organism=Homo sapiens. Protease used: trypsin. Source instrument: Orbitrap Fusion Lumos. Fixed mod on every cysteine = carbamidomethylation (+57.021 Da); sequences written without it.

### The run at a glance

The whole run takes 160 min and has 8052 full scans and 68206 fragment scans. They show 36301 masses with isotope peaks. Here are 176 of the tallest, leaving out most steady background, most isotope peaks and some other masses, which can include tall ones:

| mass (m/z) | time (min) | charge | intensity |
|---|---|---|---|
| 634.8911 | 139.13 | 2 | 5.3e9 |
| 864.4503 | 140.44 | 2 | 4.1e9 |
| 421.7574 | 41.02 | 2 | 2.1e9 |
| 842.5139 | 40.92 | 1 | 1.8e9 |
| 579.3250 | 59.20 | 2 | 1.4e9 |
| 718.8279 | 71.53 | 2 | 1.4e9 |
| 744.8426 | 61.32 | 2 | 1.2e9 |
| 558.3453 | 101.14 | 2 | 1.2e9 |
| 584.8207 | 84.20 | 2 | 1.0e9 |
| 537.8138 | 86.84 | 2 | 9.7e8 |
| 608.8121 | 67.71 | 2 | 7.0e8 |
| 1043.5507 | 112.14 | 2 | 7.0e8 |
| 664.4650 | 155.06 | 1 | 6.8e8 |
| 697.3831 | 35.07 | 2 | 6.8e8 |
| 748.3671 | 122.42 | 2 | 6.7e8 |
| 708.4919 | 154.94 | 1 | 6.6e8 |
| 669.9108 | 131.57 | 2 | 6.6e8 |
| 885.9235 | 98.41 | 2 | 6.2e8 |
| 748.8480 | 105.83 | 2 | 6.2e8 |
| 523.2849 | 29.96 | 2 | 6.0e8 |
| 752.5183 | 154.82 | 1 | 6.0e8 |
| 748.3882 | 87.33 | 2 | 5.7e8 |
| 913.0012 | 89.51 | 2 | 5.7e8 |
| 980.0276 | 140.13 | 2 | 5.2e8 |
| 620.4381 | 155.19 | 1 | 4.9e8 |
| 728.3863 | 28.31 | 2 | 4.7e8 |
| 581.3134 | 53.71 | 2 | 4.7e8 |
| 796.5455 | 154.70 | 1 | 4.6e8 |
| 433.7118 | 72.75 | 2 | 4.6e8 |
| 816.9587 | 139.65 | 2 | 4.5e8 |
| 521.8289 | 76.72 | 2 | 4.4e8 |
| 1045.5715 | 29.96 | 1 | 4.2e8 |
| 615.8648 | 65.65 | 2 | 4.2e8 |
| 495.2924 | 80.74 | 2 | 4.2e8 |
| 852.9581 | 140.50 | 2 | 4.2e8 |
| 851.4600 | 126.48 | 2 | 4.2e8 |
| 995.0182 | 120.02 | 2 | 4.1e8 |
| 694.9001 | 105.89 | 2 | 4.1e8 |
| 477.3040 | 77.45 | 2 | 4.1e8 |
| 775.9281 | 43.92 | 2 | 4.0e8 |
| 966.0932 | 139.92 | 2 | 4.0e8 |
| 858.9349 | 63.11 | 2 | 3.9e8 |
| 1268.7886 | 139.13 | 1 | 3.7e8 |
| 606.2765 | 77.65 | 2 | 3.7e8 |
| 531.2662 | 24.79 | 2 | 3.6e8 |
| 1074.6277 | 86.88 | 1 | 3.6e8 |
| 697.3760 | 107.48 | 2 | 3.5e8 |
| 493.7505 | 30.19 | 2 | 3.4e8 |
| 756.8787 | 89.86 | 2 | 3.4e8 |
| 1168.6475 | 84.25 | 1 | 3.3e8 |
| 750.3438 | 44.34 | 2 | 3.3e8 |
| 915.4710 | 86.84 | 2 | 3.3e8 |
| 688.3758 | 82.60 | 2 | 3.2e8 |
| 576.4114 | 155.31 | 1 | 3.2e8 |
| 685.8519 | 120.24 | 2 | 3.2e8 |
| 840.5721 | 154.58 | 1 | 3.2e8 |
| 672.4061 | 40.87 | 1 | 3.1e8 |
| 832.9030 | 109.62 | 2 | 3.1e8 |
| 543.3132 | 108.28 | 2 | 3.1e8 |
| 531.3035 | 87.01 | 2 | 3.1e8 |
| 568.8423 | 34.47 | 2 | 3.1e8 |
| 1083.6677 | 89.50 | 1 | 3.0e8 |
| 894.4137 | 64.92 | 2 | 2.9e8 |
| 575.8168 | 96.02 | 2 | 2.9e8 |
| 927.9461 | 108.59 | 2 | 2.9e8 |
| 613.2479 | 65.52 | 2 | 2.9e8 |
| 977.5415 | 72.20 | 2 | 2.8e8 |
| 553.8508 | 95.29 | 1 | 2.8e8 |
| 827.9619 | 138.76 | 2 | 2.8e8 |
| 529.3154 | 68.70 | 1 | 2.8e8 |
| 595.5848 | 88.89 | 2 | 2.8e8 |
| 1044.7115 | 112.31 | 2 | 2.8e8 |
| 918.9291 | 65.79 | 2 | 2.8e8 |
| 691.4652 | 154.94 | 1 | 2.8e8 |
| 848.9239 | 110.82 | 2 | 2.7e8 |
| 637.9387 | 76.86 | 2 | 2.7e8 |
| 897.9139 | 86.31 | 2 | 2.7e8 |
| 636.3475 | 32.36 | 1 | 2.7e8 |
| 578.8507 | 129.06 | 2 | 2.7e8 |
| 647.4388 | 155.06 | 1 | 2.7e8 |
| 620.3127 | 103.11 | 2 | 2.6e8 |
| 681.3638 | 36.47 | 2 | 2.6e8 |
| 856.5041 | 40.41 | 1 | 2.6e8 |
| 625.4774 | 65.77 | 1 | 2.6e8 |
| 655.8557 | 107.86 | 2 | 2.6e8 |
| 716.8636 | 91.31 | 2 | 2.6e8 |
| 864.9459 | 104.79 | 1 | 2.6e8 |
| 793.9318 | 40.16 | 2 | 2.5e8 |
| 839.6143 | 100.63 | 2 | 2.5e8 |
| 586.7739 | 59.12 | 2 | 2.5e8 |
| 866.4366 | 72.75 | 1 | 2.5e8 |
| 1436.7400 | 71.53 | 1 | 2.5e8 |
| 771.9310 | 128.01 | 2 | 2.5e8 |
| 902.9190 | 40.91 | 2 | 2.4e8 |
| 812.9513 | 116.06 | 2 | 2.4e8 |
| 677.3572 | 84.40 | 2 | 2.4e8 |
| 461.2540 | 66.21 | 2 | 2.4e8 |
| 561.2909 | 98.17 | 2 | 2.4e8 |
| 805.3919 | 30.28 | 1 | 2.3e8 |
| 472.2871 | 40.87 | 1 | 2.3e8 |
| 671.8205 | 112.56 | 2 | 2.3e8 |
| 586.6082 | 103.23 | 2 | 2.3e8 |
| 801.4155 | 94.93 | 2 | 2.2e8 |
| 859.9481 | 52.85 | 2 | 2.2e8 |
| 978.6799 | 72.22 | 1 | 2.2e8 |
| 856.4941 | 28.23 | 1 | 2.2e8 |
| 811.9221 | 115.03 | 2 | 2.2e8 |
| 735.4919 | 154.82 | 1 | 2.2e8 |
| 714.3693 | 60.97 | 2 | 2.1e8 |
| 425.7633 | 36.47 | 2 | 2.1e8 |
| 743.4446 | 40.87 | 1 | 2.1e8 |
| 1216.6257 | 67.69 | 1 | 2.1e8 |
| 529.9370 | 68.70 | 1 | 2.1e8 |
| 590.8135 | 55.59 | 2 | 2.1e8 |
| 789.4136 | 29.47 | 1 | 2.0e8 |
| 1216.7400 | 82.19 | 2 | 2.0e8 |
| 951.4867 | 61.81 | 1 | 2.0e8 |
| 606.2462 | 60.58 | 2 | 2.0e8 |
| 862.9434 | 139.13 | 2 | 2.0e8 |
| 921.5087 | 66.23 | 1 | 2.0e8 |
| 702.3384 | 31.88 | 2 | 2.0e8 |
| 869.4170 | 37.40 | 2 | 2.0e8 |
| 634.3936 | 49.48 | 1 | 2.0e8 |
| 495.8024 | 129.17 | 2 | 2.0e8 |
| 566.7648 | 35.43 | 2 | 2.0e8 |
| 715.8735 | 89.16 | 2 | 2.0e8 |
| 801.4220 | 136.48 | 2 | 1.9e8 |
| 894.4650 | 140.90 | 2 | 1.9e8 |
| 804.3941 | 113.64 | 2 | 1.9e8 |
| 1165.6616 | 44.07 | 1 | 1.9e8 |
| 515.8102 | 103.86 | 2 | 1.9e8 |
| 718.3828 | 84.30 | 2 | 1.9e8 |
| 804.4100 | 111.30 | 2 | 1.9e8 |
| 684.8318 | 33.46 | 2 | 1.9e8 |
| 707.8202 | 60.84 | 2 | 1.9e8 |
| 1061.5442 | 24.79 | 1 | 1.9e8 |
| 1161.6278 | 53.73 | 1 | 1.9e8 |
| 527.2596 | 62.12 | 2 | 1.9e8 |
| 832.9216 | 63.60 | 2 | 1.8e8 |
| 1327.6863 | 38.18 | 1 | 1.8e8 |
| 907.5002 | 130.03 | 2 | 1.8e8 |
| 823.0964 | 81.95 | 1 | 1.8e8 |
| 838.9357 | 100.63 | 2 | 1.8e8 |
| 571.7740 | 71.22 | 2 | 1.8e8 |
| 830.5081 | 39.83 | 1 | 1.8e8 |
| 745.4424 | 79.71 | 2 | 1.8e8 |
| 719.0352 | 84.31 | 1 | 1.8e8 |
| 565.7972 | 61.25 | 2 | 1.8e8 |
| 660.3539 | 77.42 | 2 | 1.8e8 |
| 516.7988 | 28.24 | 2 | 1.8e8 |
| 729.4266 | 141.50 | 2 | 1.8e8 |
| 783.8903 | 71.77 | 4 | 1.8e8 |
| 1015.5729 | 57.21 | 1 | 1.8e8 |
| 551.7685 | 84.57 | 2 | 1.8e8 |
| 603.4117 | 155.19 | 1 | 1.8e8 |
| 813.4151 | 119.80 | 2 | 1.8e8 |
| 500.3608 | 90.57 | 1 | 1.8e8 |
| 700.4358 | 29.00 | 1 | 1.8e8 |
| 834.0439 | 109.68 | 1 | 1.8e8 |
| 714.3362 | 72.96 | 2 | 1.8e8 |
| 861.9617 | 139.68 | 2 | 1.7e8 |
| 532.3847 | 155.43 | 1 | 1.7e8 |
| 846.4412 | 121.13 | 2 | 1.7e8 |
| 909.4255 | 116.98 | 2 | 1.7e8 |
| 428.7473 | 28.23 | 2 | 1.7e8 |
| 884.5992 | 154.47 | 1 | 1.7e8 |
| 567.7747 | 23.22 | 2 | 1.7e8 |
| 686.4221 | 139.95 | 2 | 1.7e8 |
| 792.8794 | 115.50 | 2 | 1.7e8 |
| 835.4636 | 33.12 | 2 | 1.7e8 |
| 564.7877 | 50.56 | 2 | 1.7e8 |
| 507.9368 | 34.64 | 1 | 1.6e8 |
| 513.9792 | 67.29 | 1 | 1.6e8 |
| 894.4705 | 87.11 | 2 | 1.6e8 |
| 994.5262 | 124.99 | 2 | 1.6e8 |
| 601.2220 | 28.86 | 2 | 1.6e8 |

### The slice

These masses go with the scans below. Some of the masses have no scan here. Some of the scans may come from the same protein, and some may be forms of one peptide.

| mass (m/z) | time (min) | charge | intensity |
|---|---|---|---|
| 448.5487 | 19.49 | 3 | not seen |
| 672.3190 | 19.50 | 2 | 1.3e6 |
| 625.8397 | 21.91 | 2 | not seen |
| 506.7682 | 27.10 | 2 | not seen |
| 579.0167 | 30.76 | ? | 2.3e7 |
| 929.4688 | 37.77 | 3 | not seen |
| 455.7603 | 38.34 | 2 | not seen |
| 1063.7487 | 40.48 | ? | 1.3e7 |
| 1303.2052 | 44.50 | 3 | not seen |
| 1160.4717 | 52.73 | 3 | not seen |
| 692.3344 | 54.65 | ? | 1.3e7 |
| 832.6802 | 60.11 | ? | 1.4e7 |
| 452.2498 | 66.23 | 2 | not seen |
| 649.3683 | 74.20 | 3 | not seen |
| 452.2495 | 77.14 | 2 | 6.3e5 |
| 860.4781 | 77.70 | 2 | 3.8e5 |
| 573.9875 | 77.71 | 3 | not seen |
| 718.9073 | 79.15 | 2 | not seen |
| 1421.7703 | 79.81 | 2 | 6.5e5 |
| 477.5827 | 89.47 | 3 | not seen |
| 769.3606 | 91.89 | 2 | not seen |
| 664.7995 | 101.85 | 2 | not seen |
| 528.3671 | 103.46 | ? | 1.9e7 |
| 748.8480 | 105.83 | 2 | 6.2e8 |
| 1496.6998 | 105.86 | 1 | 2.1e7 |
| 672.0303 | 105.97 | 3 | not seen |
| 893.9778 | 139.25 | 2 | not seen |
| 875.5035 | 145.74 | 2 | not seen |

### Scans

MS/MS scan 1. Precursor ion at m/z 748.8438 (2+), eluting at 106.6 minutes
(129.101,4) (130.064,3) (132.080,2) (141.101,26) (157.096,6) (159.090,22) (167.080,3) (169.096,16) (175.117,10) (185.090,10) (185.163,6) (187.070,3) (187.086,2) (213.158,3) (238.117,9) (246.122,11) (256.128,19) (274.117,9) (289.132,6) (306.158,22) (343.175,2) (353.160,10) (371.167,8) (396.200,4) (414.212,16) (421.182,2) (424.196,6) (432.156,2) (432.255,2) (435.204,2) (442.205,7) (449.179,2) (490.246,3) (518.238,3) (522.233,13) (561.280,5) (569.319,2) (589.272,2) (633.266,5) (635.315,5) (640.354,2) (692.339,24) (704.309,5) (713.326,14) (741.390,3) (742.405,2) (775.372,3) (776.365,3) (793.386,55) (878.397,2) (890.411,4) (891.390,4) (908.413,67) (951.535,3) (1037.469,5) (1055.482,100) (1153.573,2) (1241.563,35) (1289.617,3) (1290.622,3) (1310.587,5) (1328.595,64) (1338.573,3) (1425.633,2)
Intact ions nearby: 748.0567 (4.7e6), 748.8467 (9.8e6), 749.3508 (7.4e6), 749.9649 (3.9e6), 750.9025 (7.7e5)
Fragment annotation: 175.12 -> y1 +R; 306.16 -> y2 +M; 435.20 -> y3 +E; 522.23 -> y4 +S; 635.32 -> y5 +L; 692.34 -> y6 +G; 793.39 -> y7 +T; 908.41 -> y8 +D; 1055.48 -> y9 +F; 1241.56 -> y10 +W; 1328.60 -> y11 +S; 1425.63 -> y12 +P; 713.33 -> y12^2; 169.10 -> b2 +AP; 256.13 -> b3 +S; 442.21 -> b4 +W; 589.27 -> b5 +F; 704.31 -> b6 +D; 289.13 -> y2-NH3; 775.37 -> y7-H2O; 776.37 -> y7-NH3; 890.41 -> y8-H2O; 891.39 -> y8-NH3; 1037.47 -> y9-H2O; 1310.59 -> y11-H2O; 238.12 -> b3-H2O; 424.20 -> b4-H2O; 141.10 -> a2; 414.21 -> a4; 561.28 -> a5; 157.10 -> PS-CO internal; 167.08 -> PS-H2O internal; 185.09 -> PS internal; 246.12 -> SW-CO internal; 274.12 -> SW internal; 449.18 -> WFD internal; 518.24 -> PSWF internal; 633.27 -> PSWFD internal; 159.09 -> imm W
Best match: APSWFDTGLSEMR
Conf.: 99%

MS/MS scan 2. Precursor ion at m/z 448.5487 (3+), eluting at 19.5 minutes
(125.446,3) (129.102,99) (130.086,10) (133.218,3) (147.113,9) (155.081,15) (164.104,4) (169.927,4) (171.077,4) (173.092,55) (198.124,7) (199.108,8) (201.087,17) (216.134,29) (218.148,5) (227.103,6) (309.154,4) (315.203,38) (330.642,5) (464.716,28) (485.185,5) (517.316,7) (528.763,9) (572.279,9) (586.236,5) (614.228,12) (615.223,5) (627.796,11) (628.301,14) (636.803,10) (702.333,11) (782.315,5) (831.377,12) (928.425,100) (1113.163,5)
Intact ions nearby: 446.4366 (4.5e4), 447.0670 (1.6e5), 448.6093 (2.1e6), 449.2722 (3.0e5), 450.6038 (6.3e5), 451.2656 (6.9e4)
Fragment annotation: 147.11 -> y1 +K; 218.15 -> y2 +A; 315.20 -> y3 +P; 702.33 -> y6 +EEE; 831.38 -> y7 +E; 928.43 -> y8 +P; 464.72 -> y8^2; 528.76 -> y9^2 +K; 572.28 -> y10^2 +S; 636.80 -> y11^2 +E; 201.09 -> b2 +AE; 129.10 -> y1-H2O; 130.09 -> y1-NH3; 627.80 -> y11-H2O^2; 173.09 -> a2; 198.12 -> SK-H2O internal; 199.11 -> PE-CO internal; 216.13 -> SK internal; 227.10 -> PE internal; 485.19 -> PEEE internal; 614.23 -> PEEEE internal; 628.30 -> y11-H2O^2 13C
Best match: AESKPEEEEPAK
Conf.: 99%

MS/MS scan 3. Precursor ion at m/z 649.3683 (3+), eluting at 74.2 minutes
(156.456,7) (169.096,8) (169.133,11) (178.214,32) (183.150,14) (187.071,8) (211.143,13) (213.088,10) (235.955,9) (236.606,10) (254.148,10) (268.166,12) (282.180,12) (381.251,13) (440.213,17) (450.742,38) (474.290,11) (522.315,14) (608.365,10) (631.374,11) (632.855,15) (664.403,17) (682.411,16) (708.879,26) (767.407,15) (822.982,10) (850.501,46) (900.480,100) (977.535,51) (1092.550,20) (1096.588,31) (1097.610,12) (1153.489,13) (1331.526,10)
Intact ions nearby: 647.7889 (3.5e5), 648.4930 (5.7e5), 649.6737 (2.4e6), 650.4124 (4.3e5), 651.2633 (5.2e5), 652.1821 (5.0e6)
Fragment annotation: 900.48 -> y8; 450.74 -> y8^2; 1096.59 -> y10 +PV; 211.14 -> b2 +LP; 282.18 -> b3 +A; 381.25 -> b4 +V; 682.41 -> b7 +TVT; 850.50 -> b9 +PA; 664.40 -> b7-H2O; 183.15 -> a2; 169.10 -> PA internal; 213.09 -> PD internal; 268.17 -> PAV internal
Best match: LPAVTVTPAPVPDIKGDQK
Conf.: 90%

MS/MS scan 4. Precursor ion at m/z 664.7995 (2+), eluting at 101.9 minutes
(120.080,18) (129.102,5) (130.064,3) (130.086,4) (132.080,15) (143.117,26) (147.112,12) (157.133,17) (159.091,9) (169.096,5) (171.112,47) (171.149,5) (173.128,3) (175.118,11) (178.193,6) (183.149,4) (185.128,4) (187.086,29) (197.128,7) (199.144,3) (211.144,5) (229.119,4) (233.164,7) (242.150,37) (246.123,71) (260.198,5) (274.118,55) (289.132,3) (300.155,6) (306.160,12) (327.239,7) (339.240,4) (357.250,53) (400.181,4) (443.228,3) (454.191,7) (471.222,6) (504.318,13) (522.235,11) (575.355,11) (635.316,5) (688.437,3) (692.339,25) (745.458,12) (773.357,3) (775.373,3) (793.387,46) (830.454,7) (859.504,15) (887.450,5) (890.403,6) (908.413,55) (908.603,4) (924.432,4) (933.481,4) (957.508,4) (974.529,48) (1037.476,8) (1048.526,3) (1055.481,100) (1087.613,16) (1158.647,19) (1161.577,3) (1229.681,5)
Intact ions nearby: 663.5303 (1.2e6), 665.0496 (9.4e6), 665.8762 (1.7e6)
Against scan 1, the neutral mass is about 168.09 Da lighter. Shared peaks include that scan's y1, y2, y4, y5, y6, y7, y8 and y9. Moved by the same mass: that scan's b4 to 274.12 (b2 here).
Fragment annotation: 175.12 -> y1 +R; 306.16 -> y2 +M; 522.24 -> y4 +SE; 635.32 -> y5 +L; 692.34 -> y6 +G; 793.39 -> y7 +T; 908.41 -> y8 +D; 1055.48 -> y9 +F; 274.12 -> b2 +SW; 289.13 -> y2-NH3; 775.37 -> y7-H2O; 890.40 -> y8-H2O; 1037.48 -> y9-H2O; 246.12 -> a2; 143.12 -> GL-CO internal; 171.11 -> GL internal; 120.08 -> imm F; 159.09 -> imm W
Best match: SWFDTGLSEMR
Conf.: 99%

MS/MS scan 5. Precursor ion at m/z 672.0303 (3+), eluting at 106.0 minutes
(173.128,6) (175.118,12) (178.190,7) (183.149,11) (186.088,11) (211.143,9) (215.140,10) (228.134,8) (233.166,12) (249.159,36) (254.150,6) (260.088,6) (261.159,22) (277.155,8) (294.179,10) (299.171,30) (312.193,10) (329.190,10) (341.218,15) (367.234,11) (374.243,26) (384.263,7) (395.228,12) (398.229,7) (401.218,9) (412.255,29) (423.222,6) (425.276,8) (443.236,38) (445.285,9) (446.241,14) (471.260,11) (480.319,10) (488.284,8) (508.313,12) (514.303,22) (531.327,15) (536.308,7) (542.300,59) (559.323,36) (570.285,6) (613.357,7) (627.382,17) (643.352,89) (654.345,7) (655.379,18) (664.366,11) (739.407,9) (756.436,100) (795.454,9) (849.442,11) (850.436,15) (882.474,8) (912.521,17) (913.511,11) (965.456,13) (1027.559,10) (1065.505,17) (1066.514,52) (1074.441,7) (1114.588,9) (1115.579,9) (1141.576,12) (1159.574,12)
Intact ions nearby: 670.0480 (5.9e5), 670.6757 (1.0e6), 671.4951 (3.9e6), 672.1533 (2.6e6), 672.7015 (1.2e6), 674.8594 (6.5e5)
Fragment annotation: 175.12 -> y1 +R; 329.19 -> y3 +GP; 443.24 -> y4 +N; 542.30 -> y5 +V; 643.35 -> y6 +T; 756.44 -> y7 +L; 912.52 -> y9 +GV; 1027.56 -> y10 +D; 1114.59 -> y11 +S; 211.14 -> b2 +PL; 312.19 -> b3 +T; 425.28 -> b4 +I; 613.36 -> b6 +TS; 1159.57 -> b12; 739.41 -> y7-NH3; 294.18 -> b3-H2O; 508.31 -> b5-H2O; 795.45 -> b8-H2O; 1141.58 -> b12-H2O; 183.15 -> a2; 215.14 -> LT internal; 260.09 -> SDG internal
Best match: PLTITSSLSSDGVLTVNGPR
Conf.: 99%

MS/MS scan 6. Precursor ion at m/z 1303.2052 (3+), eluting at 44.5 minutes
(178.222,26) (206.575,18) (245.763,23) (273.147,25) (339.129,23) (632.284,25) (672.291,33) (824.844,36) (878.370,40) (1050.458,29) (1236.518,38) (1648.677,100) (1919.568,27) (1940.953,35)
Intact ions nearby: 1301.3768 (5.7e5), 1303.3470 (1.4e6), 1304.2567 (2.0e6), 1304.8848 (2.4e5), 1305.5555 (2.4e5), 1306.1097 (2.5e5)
Fragment annotation: 878.37 -> y8; 1050.46 -> y10 +TA; 1236.52 -> y12 +GE; 1648.68 -> y16; 824.84 -> y16^2; 672.29 -> b6
Best match: GDQKENPGGQEDVAEAESTGEMPGEEGETAGEGETEEK
Conf.: 60%

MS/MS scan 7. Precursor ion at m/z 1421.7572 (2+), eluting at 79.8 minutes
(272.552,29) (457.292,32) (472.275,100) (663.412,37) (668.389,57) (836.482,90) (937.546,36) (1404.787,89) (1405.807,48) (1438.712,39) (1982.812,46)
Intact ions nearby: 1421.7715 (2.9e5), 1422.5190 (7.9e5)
Fragment annotation: 472.28 -> y4; 668.39 -> y6 +PV; 836.48 -> y8 +PA; 937.55 -> y9 +T; 1404.79 -> y14; 1438.71 -> b13
Best match: AESKPEEEEPAKLPAVTVTPAPVPDIK
Conf.: 60%

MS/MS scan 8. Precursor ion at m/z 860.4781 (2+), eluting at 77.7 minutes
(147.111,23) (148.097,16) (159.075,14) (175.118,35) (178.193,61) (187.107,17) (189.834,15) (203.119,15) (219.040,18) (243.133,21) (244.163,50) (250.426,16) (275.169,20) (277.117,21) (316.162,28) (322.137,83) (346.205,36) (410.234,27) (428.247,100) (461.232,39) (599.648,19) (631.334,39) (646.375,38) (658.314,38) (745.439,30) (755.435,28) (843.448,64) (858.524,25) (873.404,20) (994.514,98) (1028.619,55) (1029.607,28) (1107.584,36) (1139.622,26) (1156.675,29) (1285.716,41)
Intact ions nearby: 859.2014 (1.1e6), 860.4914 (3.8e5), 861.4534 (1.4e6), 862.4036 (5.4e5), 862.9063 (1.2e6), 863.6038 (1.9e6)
Fragment annotation: 147.11 -> y1 +K; 646.38 -> y5; 745.44 -> y6 +V; 858.52 -> y7 +L; 1028.62 -> y9 +GL; 1156.68 -> y10 +Q; 1285.72 -> y11 +E; 159.08 -> b2 +TG; 322.14 -> b3 +Y
Best match: TGYLEQGLLVKEELK
Conf.: 99%

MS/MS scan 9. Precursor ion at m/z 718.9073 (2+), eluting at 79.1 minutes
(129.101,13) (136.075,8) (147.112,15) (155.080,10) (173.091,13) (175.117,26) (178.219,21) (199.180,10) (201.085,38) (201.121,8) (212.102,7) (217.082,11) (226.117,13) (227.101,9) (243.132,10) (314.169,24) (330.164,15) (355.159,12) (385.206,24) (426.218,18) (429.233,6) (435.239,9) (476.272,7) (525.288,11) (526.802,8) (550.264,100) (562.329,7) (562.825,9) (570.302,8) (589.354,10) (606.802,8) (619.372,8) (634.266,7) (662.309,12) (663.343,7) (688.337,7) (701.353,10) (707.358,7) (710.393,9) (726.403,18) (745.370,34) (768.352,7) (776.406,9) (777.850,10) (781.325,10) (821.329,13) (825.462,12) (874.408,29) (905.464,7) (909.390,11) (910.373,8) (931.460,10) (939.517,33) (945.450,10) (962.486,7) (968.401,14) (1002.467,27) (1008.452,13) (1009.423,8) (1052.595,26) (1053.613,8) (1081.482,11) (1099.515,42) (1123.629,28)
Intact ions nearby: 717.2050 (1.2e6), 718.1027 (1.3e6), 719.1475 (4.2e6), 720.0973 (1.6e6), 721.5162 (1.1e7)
Fragment annotation: 147.11 -> y1 +K; 476.27 -> y4 +DTL; 589.35 -> y5 +L; 726.40 -> y6 +H; 825.46 -> y7 +V; 939.52 -> y8 +N; 1052.60 -> y9 +I; 526.80 -> y9^2; 1123.63 -> y10 +A; 562.33 -> y10^2; 201.09 -> b2 +AE; 314.17 -> b3 +I; 385.21 -> b4 +A; 129.10 -> y1-H2O; 173.09 -> a2; 710.39 -> precursor-NH3^2; 330.16 -> LDT internal; 562.83 -> y10^2 13C
Best match: AEIAINVHLDTLK
Conf.: 99%

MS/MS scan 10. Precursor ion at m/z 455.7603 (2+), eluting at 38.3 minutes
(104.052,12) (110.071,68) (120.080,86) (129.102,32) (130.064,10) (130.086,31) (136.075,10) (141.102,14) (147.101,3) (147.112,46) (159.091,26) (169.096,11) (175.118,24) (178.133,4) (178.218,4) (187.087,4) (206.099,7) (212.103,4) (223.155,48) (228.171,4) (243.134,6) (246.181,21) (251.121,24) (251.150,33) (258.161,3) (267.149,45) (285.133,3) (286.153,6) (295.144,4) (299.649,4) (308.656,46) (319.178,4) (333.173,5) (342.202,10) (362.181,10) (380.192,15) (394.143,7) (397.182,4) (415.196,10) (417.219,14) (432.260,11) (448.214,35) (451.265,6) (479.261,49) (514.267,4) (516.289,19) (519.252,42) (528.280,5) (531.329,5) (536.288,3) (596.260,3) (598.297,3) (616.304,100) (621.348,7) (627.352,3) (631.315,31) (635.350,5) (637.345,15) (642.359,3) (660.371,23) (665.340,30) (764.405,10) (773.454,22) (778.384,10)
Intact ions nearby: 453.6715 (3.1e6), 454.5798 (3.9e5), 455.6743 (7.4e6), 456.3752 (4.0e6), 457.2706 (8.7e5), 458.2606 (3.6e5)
Fragment annotation: 147.11 -> y1 +K; 246.18 -> y2 +V; 432.26 -> y3 +W; 531.33 -> y4 +V; 660.37 -> y5 +E; 773.45 -> y6 +I; 251.15 -> b2 +HI; 380.19 -> b3 +E; 479.26 -> b4 +V; 665.34 -> b5 +W; 333.17 -> b5^2; 764.41 -> b6 +V; 129.10 -> y1-H2O; 130.09 -> y1-NH3; 228.17 -> y2-H2O; 642.36 -> y5-H2O; 362.18 -> b3-H2O; 223.16 -> a2; 451.27 -> a4; 637.35 -> a5; 342.20 -> IEV internal; 415.20 -> EVW internal; 514.27 -> EVWV internal; 528.28 -> IEVW internal; 110.07 -> imm H; 159.09 -> imm W
Best match: HIEVWVK
Conf.: 99%
Likely co-fragmented peptide: MFDVGGQR (2+), giving 175.12 -> y1; 394.14 -> b3; 417.22 -> y4; 516.29 -> y5; 631.32 -> y6; 778.38 -> y7

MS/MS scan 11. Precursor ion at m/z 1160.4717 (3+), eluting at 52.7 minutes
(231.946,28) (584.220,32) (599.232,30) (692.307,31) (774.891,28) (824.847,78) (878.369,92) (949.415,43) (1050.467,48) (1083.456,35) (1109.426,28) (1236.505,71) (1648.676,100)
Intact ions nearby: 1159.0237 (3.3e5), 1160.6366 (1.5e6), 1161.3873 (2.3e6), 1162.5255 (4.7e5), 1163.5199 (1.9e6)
Fragment annotation: 692.31 -> y6; 878.37 -> y8 +GE; 949.42 -> y9 +A; 1050.47 -> y10 +T; 1236.51 -> y12 +GE; 1648.68 -> y16; 824.85 -> y16^2; 1109.43 -> b11-NH3; 599.23 -> PGEEGE internal
Best match: ENPGGQEDVAEAESTGEMPGEEGETAGEGETEEK
Conf.: 60%

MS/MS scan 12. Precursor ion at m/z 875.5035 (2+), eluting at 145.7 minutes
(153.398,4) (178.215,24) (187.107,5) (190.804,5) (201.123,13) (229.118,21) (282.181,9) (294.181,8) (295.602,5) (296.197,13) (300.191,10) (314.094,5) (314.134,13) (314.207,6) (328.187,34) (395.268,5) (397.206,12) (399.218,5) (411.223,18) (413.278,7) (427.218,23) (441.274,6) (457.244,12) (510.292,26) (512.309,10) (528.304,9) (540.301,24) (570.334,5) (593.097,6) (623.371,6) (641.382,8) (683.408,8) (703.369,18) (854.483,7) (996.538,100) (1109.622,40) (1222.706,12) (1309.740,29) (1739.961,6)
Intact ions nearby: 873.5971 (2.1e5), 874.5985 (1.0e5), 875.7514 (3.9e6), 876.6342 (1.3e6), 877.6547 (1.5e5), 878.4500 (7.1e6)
Fragment annotation: 294.18 -> y2 +FK; 457.24 -> y3 +Y; 683.41 -> y5 +LL; 996.54 -> y8 +PTD; 1109.62 -> y9 +I; 1222.71 -> y10 +L; 1309.74 -> y11 +S; 229.12 -> b2 +LD; 328.19 -> b3 +V; 441.27 -> b4 +L; 528.30 -> b5 +S; 641.38 -> b6 +L; 510.29 -> b5-H2O; 623.37 -> b6-H2O; 201.12 -> a2; 300.19 -> a3; 413.28 -> a4; 296.20 -> LSL-H2O internal; 314.13 -> PTD internal; 314.21 -> LSL internal; 427.22 -> IPTD internal; 540.30 -> PTDLL internal; 703.37 -> PTDLLY internal
Best match: LDVLSLIPTDLLYFK
Conf.: 99%

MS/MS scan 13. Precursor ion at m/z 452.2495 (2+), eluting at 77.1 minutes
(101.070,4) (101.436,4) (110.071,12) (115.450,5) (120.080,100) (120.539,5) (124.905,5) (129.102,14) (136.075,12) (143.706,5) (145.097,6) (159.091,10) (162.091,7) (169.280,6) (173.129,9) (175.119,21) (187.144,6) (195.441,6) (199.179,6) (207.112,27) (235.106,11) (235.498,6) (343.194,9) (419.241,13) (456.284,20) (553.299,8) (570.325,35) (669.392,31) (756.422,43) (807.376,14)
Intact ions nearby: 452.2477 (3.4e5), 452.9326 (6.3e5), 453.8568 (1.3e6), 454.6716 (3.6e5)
Fragment annotation: 343.19 -> y3 +D[Dehydrated]VK; 456.28 -> y4 +L; 570.33 -> y5 +N; 669.39 -> y6 +V; 756.42 -> y7 +S; 235.11 -> b2 +FS; 129.10 -> y1-H2O; 553.30 -> y5-NH3; 207.11 -> a2; 120.08 -> imm F
Best match: FSVNLD[Dehydrated]VK
Conf.: 85%

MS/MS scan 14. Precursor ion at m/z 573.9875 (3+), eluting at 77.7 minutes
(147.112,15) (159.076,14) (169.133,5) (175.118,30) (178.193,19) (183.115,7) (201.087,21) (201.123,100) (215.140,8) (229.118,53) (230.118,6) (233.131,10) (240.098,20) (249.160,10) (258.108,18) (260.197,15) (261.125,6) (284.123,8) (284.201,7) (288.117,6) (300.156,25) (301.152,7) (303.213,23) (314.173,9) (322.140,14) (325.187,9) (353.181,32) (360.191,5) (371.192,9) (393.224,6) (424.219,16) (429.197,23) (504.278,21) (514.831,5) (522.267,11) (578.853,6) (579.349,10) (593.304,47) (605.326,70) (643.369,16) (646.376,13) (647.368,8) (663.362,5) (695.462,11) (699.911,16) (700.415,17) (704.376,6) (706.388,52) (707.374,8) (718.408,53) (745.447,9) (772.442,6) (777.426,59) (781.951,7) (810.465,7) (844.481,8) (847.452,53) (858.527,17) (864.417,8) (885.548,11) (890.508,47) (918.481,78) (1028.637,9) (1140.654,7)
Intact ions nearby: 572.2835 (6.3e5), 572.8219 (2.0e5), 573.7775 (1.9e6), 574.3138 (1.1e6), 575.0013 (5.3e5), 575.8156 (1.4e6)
Same neutral mass as scan 8, in a different charge state and at about the same time. Recurring here: that scan's b2, b3, y1, y5, y6, y7 and y9.
Fragment annotation: 147.11 -> y1 +K; 260.20 -> y2 +L; 646.38 -> y5 +KEE; 745.45 -> y6 +V; 858.53 -> y7 +L; 1028.64 -> y9 +GL; 578.85 -> y10^2 +Q; 643.37 -> y11^2 +E; 699.91 -> y12^2 +L; 159.08 -> b2 +TG; 322.14 -> b3 +Y; 772.44 -> y13-H2O^2; 700.42 -> y12^2 13C
Best match: TGYLEQGLLVKEELK
Conf.: 90%
Likely co-fragmented peptide: EQLAIAEFAR (2+), giving 175.12 -> y1; 258.11 -> b2; 371.19 -> b3; 393.22 -> y3; 522.27 -> y4; 593.30 -> y5; 706.39 -> y6; 777.43 -> y7; 890.51 -> y8

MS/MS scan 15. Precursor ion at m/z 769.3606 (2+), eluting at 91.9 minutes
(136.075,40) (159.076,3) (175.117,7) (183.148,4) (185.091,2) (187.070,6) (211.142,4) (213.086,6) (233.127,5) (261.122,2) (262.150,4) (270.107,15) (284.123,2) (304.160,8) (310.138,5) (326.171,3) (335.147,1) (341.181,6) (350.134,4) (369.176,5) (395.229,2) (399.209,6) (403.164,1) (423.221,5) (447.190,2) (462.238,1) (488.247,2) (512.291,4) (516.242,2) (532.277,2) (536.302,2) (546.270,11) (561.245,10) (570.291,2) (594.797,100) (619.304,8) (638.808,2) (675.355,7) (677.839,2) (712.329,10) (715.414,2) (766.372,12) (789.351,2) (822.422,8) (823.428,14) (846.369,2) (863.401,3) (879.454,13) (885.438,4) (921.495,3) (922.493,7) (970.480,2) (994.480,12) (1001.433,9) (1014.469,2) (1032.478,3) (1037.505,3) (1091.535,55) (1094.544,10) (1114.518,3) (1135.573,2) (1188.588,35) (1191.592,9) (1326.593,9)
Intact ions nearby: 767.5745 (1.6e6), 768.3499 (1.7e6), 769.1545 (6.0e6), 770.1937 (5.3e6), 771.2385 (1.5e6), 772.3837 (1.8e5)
Fragment annotation: 175.12 -> y1 +R; 304.16 -> y2 +E; 532.28 -> y4 +VE; 619.30 -> y5 +S; 766.37 -> y6 +F; 879.45 -> y7 +L; 994.48 -> y8 +D; 1091.54 -> y9 +P; 546.27 -> y9^2; 1188.59 -> y10 +P; 594.80 -> y10^2; 187.07 -> b2 +GE; 350.13 -> b3 +Y; 447.19 -> b4 +P; 159.08 -> a2; 185.09 -> PD-CO internal; 213.09 -> PD internal; 233.13 -> YP-CO internal; 261.12 -> YP internal; 310.14 -> PPD internal; 326.17 -> PDL internal; 423.22 -> PPDL internal; 570.29 -> PPDLF internal; 136.08 -> imm Y
Best match: GEYPPDLFSVEER
Conf.: 99%

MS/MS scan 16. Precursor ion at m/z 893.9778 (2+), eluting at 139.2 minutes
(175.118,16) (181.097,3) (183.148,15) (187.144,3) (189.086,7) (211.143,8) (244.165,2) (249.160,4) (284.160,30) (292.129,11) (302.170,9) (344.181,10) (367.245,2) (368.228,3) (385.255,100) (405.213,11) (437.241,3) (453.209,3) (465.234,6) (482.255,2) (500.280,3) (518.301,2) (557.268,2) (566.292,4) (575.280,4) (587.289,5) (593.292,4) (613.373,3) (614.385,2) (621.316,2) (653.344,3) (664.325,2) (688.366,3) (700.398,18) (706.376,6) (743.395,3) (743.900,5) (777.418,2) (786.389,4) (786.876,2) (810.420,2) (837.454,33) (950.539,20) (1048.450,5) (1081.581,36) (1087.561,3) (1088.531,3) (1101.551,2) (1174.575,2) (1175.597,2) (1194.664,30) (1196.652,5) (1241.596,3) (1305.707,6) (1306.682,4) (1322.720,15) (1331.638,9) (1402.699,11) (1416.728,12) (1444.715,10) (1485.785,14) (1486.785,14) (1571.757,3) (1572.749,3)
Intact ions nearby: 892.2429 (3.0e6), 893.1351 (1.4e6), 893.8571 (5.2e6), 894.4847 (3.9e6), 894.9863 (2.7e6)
Fragment annotation: 175.12 -> y1 +R; 385.26 -> y3 +PL; 500.28 -> y4 +D; 700.40 -> y6 +SL; 837.45 -> y7 +H; 950.54 -> y8 +L; 1081.58 -> y9 +M; 1194.66 -> y10 +L; 1322.72 -> y11 +Q; 1485.79 -> y12 +Y; 743.40 -> y12^2; 189.09 -> b2 +ST; 302.17 -> b3 +I; 465.23 -> b4 +Y; 593.29 -> b5 +Q; 706.38 -> b6 +L; 1087.56 -> b9 +MLH; 1402.70 -> b12 +SLD; 367.25 -> y3-H2O; 368.23 -> y3-NH3; 1305.71 -> y11-NH3; 284.16 -> b3-H2O; 575.28 -> b5-H2O; 688.37 -> b6-H2O; 437.24 -> a4; 183.15 -> PL-CO internal; 211.14 -> PL internal; 292.13 -> YQ internal; 405.21 -> IYQ internal; 453.21 -> HSLD internal; 743.90 -> y12^2 13C; 1486.79 -> y12 13C
Best match: STIYQLMLHSLDPLR
Conf.: 99%

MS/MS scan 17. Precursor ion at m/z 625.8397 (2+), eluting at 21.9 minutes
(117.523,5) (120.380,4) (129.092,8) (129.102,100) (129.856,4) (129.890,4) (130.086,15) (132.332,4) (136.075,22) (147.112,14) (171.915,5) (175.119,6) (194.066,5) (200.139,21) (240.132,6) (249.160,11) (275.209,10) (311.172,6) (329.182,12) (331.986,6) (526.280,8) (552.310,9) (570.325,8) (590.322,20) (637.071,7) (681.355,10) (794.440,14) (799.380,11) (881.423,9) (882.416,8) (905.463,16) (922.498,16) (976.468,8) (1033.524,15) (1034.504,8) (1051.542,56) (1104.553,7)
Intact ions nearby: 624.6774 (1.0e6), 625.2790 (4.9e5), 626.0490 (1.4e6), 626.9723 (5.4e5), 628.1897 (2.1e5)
Fragment annotation: 147.11 -> y1 +K; 275.21 -> y2 +K; 552.31 -> y4 +NY; 681.36 -> y5 +E; 794.44 -> y6 +I; 922.50 -> y7 +Q; 1051.54 -> y8 +E; 526.28 -> y8^2; 590.32 -> y9^2 +K; 200.14 -> b2 +AK; 329.18 -> b3 +E; 570.33 -> b5 +QI; 976.47 -> b8 +ENY; 129.10 -> y1-H2O; 130.09 -> y1-NH3; 905.46 -> y7-NH3; 1033.52 -> y8-H2O; 1034.50 -> y8-NH3; 311.17 -> b3-H2O; 136.08 -> imm Y
Best match: AKEQIENYKK
Conf.: 99%

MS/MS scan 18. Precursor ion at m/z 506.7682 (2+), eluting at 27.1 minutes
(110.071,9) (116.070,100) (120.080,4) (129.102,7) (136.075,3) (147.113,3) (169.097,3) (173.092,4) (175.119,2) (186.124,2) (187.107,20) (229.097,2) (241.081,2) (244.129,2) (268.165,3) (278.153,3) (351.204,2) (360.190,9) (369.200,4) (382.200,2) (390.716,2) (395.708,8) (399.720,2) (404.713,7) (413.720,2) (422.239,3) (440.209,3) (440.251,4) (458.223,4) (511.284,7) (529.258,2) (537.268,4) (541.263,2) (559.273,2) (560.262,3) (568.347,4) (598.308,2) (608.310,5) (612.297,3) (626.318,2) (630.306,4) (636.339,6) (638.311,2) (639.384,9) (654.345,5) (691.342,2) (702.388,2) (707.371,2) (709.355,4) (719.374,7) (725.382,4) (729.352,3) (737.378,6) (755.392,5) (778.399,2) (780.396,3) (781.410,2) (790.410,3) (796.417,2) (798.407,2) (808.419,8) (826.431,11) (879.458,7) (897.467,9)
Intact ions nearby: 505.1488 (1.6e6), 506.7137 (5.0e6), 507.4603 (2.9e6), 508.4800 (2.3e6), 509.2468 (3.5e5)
Fragment annotation: 116.07 -> y1 +P; 187.11 -> y2 +A; 654.35 -> b6; 755.39 -> b7 +T; 826.43 -> b8 +A; 413.72 -> b8^2; 897.47 -> b9 +A; 169.10 -> y2-H2O; 440.25 -> y5-H2O; 511.28 -> y6-H2O; 241.08 -> b2-H2O; 537.27 -> b5-H2O; 636.34 -> b6-H2O; 737.38 -> b7-H2O; 808.42 -> b8-H2O; 404.71 -> b8-H2O^2; 879.46 -> b9-H2O; 173.09 -> TA internal; 244.13 -> TAA internal; 268.17 -> PAV internal
Best match: EEKPAVTAAP
Conf.: 70%

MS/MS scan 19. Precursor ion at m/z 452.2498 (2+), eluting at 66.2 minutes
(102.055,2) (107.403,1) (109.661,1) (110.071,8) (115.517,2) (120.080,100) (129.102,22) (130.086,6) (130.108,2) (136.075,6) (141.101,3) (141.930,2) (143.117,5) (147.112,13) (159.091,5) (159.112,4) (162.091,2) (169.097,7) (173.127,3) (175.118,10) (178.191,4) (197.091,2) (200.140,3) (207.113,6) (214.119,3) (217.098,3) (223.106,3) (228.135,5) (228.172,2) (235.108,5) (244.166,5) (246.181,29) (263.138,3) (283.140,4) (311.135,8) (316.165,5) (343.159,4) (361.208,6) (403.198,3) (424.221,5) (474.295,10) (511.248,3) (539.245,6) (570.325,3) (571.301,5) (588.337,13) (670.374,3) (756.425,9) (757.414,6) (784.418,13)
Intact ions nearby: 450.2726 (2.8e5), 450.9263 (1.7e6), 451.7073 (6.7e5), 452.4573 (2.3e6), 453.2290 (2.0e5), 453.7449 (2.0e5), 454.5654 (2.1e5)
Fragment annotation: 147.11 -> y1 +K; 246.18 -> y2 +V; 361.21 -> y3 +D; 474.30 -> y4 +L; 588.34 -> y5 +N; 756.43 -> y7 +S[Dehydrated]V; 217.10 -> b2 +FS[Dehydrated]; 316.17 -> b3 +V; 129.10 -> y1-H2O; 130.09 -> y1-NH3; 228.17 -> y2-H2O; 570.33 -> y5-H2O; 670.37 -> y6-NH3; 141.10 -> S[Dehydrated]V-CO internal; 169.10 -> S[Dehydrated]V internal; 200.14 -> NL-CO internal; 214.12 -> VN internal; 228.14 -> NL internal; 283.14 -> S[Dehydrated]VN internal; 343.16 -> NLD internal; 120.08 -> imm F
Best match: FS[Dehydrated]VNLDVK
Conf.: 75%

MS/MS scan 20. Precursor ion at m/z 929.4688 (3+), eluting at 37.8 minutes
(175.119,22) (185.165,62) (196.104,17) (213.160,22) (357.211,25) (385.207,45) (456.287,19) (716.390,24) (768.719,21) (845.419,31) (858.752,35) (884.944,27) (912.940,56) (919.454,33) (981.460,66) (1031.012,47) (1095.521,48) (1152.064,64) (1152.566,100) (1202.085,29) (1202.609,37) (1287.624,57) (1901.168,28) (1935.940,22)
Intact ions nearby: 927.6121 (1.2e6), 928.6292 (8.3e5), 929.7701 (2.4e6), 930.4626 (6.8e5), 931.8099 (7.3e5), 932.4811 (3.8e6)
Fragment annotation: 175.12 -> y1 +R; 716.39 -> y6; 845.42 -> y7 +E; 912.94 -> y15^2; 981.46 -> y16^2 +H; 1031.01 -> y17^2 +V; 1095.52 -> y18^2 +E; 1152.06 -> y19^2 +I; 1287.62 -> y22^2 +GDV; 858.75 -> y22^3; 213.16 -> b2 +VL; 385.21 -> b4 +GD; 185.17 -> a2; 357.21 -> a4; 1152.57 -> y19^2 13C
Best match: VLGDVIEVHGKHEERQDEHGFISR
Conf.: 90%

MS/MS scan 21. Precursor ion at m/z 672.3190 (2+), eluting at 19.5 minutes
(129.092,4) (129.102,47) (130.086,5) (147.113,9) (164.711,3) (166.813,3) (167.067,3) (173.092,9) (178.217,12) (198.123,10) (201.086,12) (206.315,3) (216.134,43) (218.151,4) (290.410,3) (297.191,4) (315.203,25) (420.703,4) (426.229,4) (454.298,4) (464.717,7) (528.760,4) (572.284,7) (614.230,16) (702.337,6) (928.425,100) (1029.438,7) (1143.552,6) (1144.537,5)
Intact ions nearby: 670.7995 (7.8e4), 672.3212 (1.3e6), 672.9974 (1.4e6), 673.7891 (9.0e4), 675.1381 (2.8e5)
Same neutral mass as scan 2, at another charge and at about the same time. The peaks in common include that scan's y1, y2, y3, y6, y8, y8^2, y9^2 and y10^2.
Fragment annotation: 147.11 -> y1 +K; 218.15 -> y2 +A; 315.20 -> y3 +P; 702.34 -> y6 +EEE; 928.43 -> y8 +PE; 464.72 -> y8^2; 528.76 -> y9^2 +K; 1143.55 -> y10 +S; 572.28 -> y10^2; 201.09 -> b2 +AE; 1029.44 -> b9; 129.10 -> y1-H2O; 130.09 -> y1-NH3; 297.19 -> y3-H2O; 173.09 -> a2; 198.12 -> SK-H2O internal; 216.13 -> SK internal; 614.23 -> PEEEE internal
Best match: AESKPEEEEPAK
Conf.: 99%

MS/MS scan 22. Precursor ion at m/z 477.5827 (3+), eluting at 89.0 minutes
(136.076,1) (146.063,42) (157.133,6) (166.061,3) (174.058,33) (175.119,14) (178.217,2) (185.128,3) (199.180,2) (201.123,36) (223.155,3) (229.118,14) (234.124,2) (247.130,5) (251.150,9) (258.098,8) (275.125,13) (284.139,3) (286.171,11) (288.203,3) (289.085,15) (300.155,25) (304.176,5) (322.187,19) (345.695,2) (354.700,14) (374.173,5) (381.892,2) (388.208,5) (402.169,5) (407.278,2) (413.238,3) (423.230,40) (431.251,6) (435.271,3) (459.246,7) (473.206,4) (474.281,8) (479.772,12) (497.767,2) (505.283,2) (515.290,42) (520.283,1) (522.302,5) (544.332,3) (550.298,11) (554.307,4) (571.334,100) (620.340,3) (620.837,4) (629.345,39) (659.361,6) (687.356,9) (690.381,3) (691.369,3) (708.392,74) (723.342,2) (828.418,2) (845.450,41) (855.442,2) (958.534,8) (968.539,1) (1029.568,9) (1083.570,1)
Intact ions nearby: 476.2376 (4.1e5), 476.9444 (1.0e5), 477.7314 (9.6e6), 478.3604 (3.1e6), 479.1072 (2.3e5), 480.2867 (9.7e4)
Fragment annotation: 175.12 -> y1 +R; 288.20 -> y2 +I; 474.28 -> y3 +W; 571.33 -> y4 +P; 286.17 -> y4^2; 708.39 -> y5 +H; 354.70 -> y5^2; 845.45 -> y6 +H; 423.23 -> y6^2; 958.53 -> y7 +I; 479.77 -> y7^2; 1029.57 -> y8 +A; 515.29 -> y8^2; 629.35 -> y10^2 +DI; 174.06 -> b1 +[Acetyl]-M; 289.09 -> b2 +D; 402.17 -> b3 +I; 473.21 -> b4 +A; 723.34 -> b6 +IH; 554.31 -> y4-NH3; 691.37 -> y5-NH3; 828.42 -> y6-NH3; 620.34 -> y10-H2O^2; 620.84 -> y10-NH3^2; 146.06 -> a1; 374.17 -> a3; 157.13 -> IA-CO internal; 185.13 -> IA internal; 201.12 -> DI-CO internal; 223.16 -> IH-CO internal; 229.12 -> DI internal; 247.13 -> HH-CO internal; 251.15 -> IH internal; 275.13 -> HH internal; 284.14 -> PW internal; 300.16 -> DIA internal; 322.19 -> AIH internal; 388.21 -> IHH internal; 413.24 -> DIAI internal; 435.27 -> IAIH internal; 459.25 -> AIHH internal
Best match: [Acetyl]-MDIAIHHPWIR
Conf.: 99%

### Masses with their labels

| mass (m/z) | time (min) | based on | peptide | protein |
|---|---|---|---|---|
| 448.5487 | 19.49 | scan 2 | AESKPEEEEPAK | SLC24A1 |
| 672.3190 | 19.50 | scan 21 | AESKPEEEEPAK | SLC24A1 |
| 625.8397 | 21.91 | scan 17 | AKEQIENYKK | FUT8 |
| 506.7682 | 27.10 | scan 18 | EEKPAVTAAP (uncertain) | CRYAB, if the peptide is right |
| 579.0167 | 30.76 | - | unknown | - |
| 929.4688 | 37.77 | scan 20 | VLGDVIEVHGKHEERQDEHGFISR | CRYAB |
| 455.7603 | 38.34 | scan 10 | HIEVWVK | SLC24A1 |
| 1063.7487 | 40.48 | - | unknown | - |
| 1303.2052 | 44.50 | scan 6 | GDQKENPGGQEDVAEAESTGEMPGEEGETAGEGETEEK (uncertain) | SLC24A1, if the peptide is right |
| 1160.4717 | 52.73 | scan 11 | ENPGGQEDVAEAESTGEMPGEEGETAGEGETEEK (uncertain) | SLC24A1, if the peptide is right |
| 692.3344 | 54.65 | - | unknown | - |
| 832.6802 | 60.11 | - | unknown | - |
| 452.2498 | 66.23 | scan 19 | FS[Dehydrated]VNLDVK (uncertain) | CRYAB, if the peptide is right |
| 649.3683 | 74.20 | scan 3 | LPAVTVTPAPVPDIKGDQK | SLC24A1 |
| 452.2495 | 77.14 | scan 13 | FSVNLD[Dehydrated]VK | CRYAB |
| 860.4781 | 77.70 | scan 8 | TGYLEQGLLVKEELK | CNGA1 |
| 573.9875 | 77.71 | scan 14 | TGYLEQGLLVKEELK | CNGA1 |
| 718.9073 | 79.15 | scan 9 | AEIAINVHLDTLK | CNGA1 (or a close relative) |
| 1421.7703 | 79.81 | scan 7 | AESKPEEEEPAKLPAVTVTPAPVPDIK (uncertain) | SLC24A1, if the peptide is right |
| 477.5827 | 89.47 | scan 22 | [Acetyl]-MDIAIHHPWIR | CRYAB |
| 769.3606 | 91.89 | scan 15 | GEYPPDLFSVEER | SLC24A1 |
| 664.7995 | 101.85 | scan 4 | SWFDTGLSEMR | CRYAB |
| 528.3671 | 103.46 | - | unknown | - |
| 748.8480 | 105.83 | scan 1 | APSWFDTGLSEMR | CRYAB |
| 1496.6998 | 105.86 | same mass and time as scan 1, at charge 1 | APSWFDTGLSEMR | CRYAB |
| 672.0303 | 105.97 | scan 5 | PLTITSSLSSDGVLTVNGPR | CRYAB |
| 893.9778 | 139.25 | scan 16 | STIYQLMLHSLDPLR | SLC24A1 |
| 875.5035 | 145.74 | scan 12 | LDVLSLIPTDLLYFK | CNGA1 |

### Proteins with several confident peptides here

- Scans 1, 4, 5, 13, 20 and 22: 6 peptides of Alpha-crystallin B chain (CRYAB, P02511). These scans cover residues 1-11, 57-69, 75-82, 93-116 and 130-149 of its 175 residues. Scans 18 and 19 may belong here too.
- Scans 2, 3, 10, 15, 16 and 21: 5 peptides of Sodium/potassium/calcium exchanger 1 (SLC24A1, O60721). These scans cover residues 438-450, 605-611, 669-683 and 708-738 of its 1099 residues. Scans 6, 7 and 11 may belong here too.
- Scans 8, 9, 12 and 14: 3 peptides of Cyclic nucleotide-gated channel alpha-1 (CNGA1, P29973). These scans cover residues 217-231, 244-258 and 459-471 of its 686 residues. 1 of the peptides could also come from a close relative.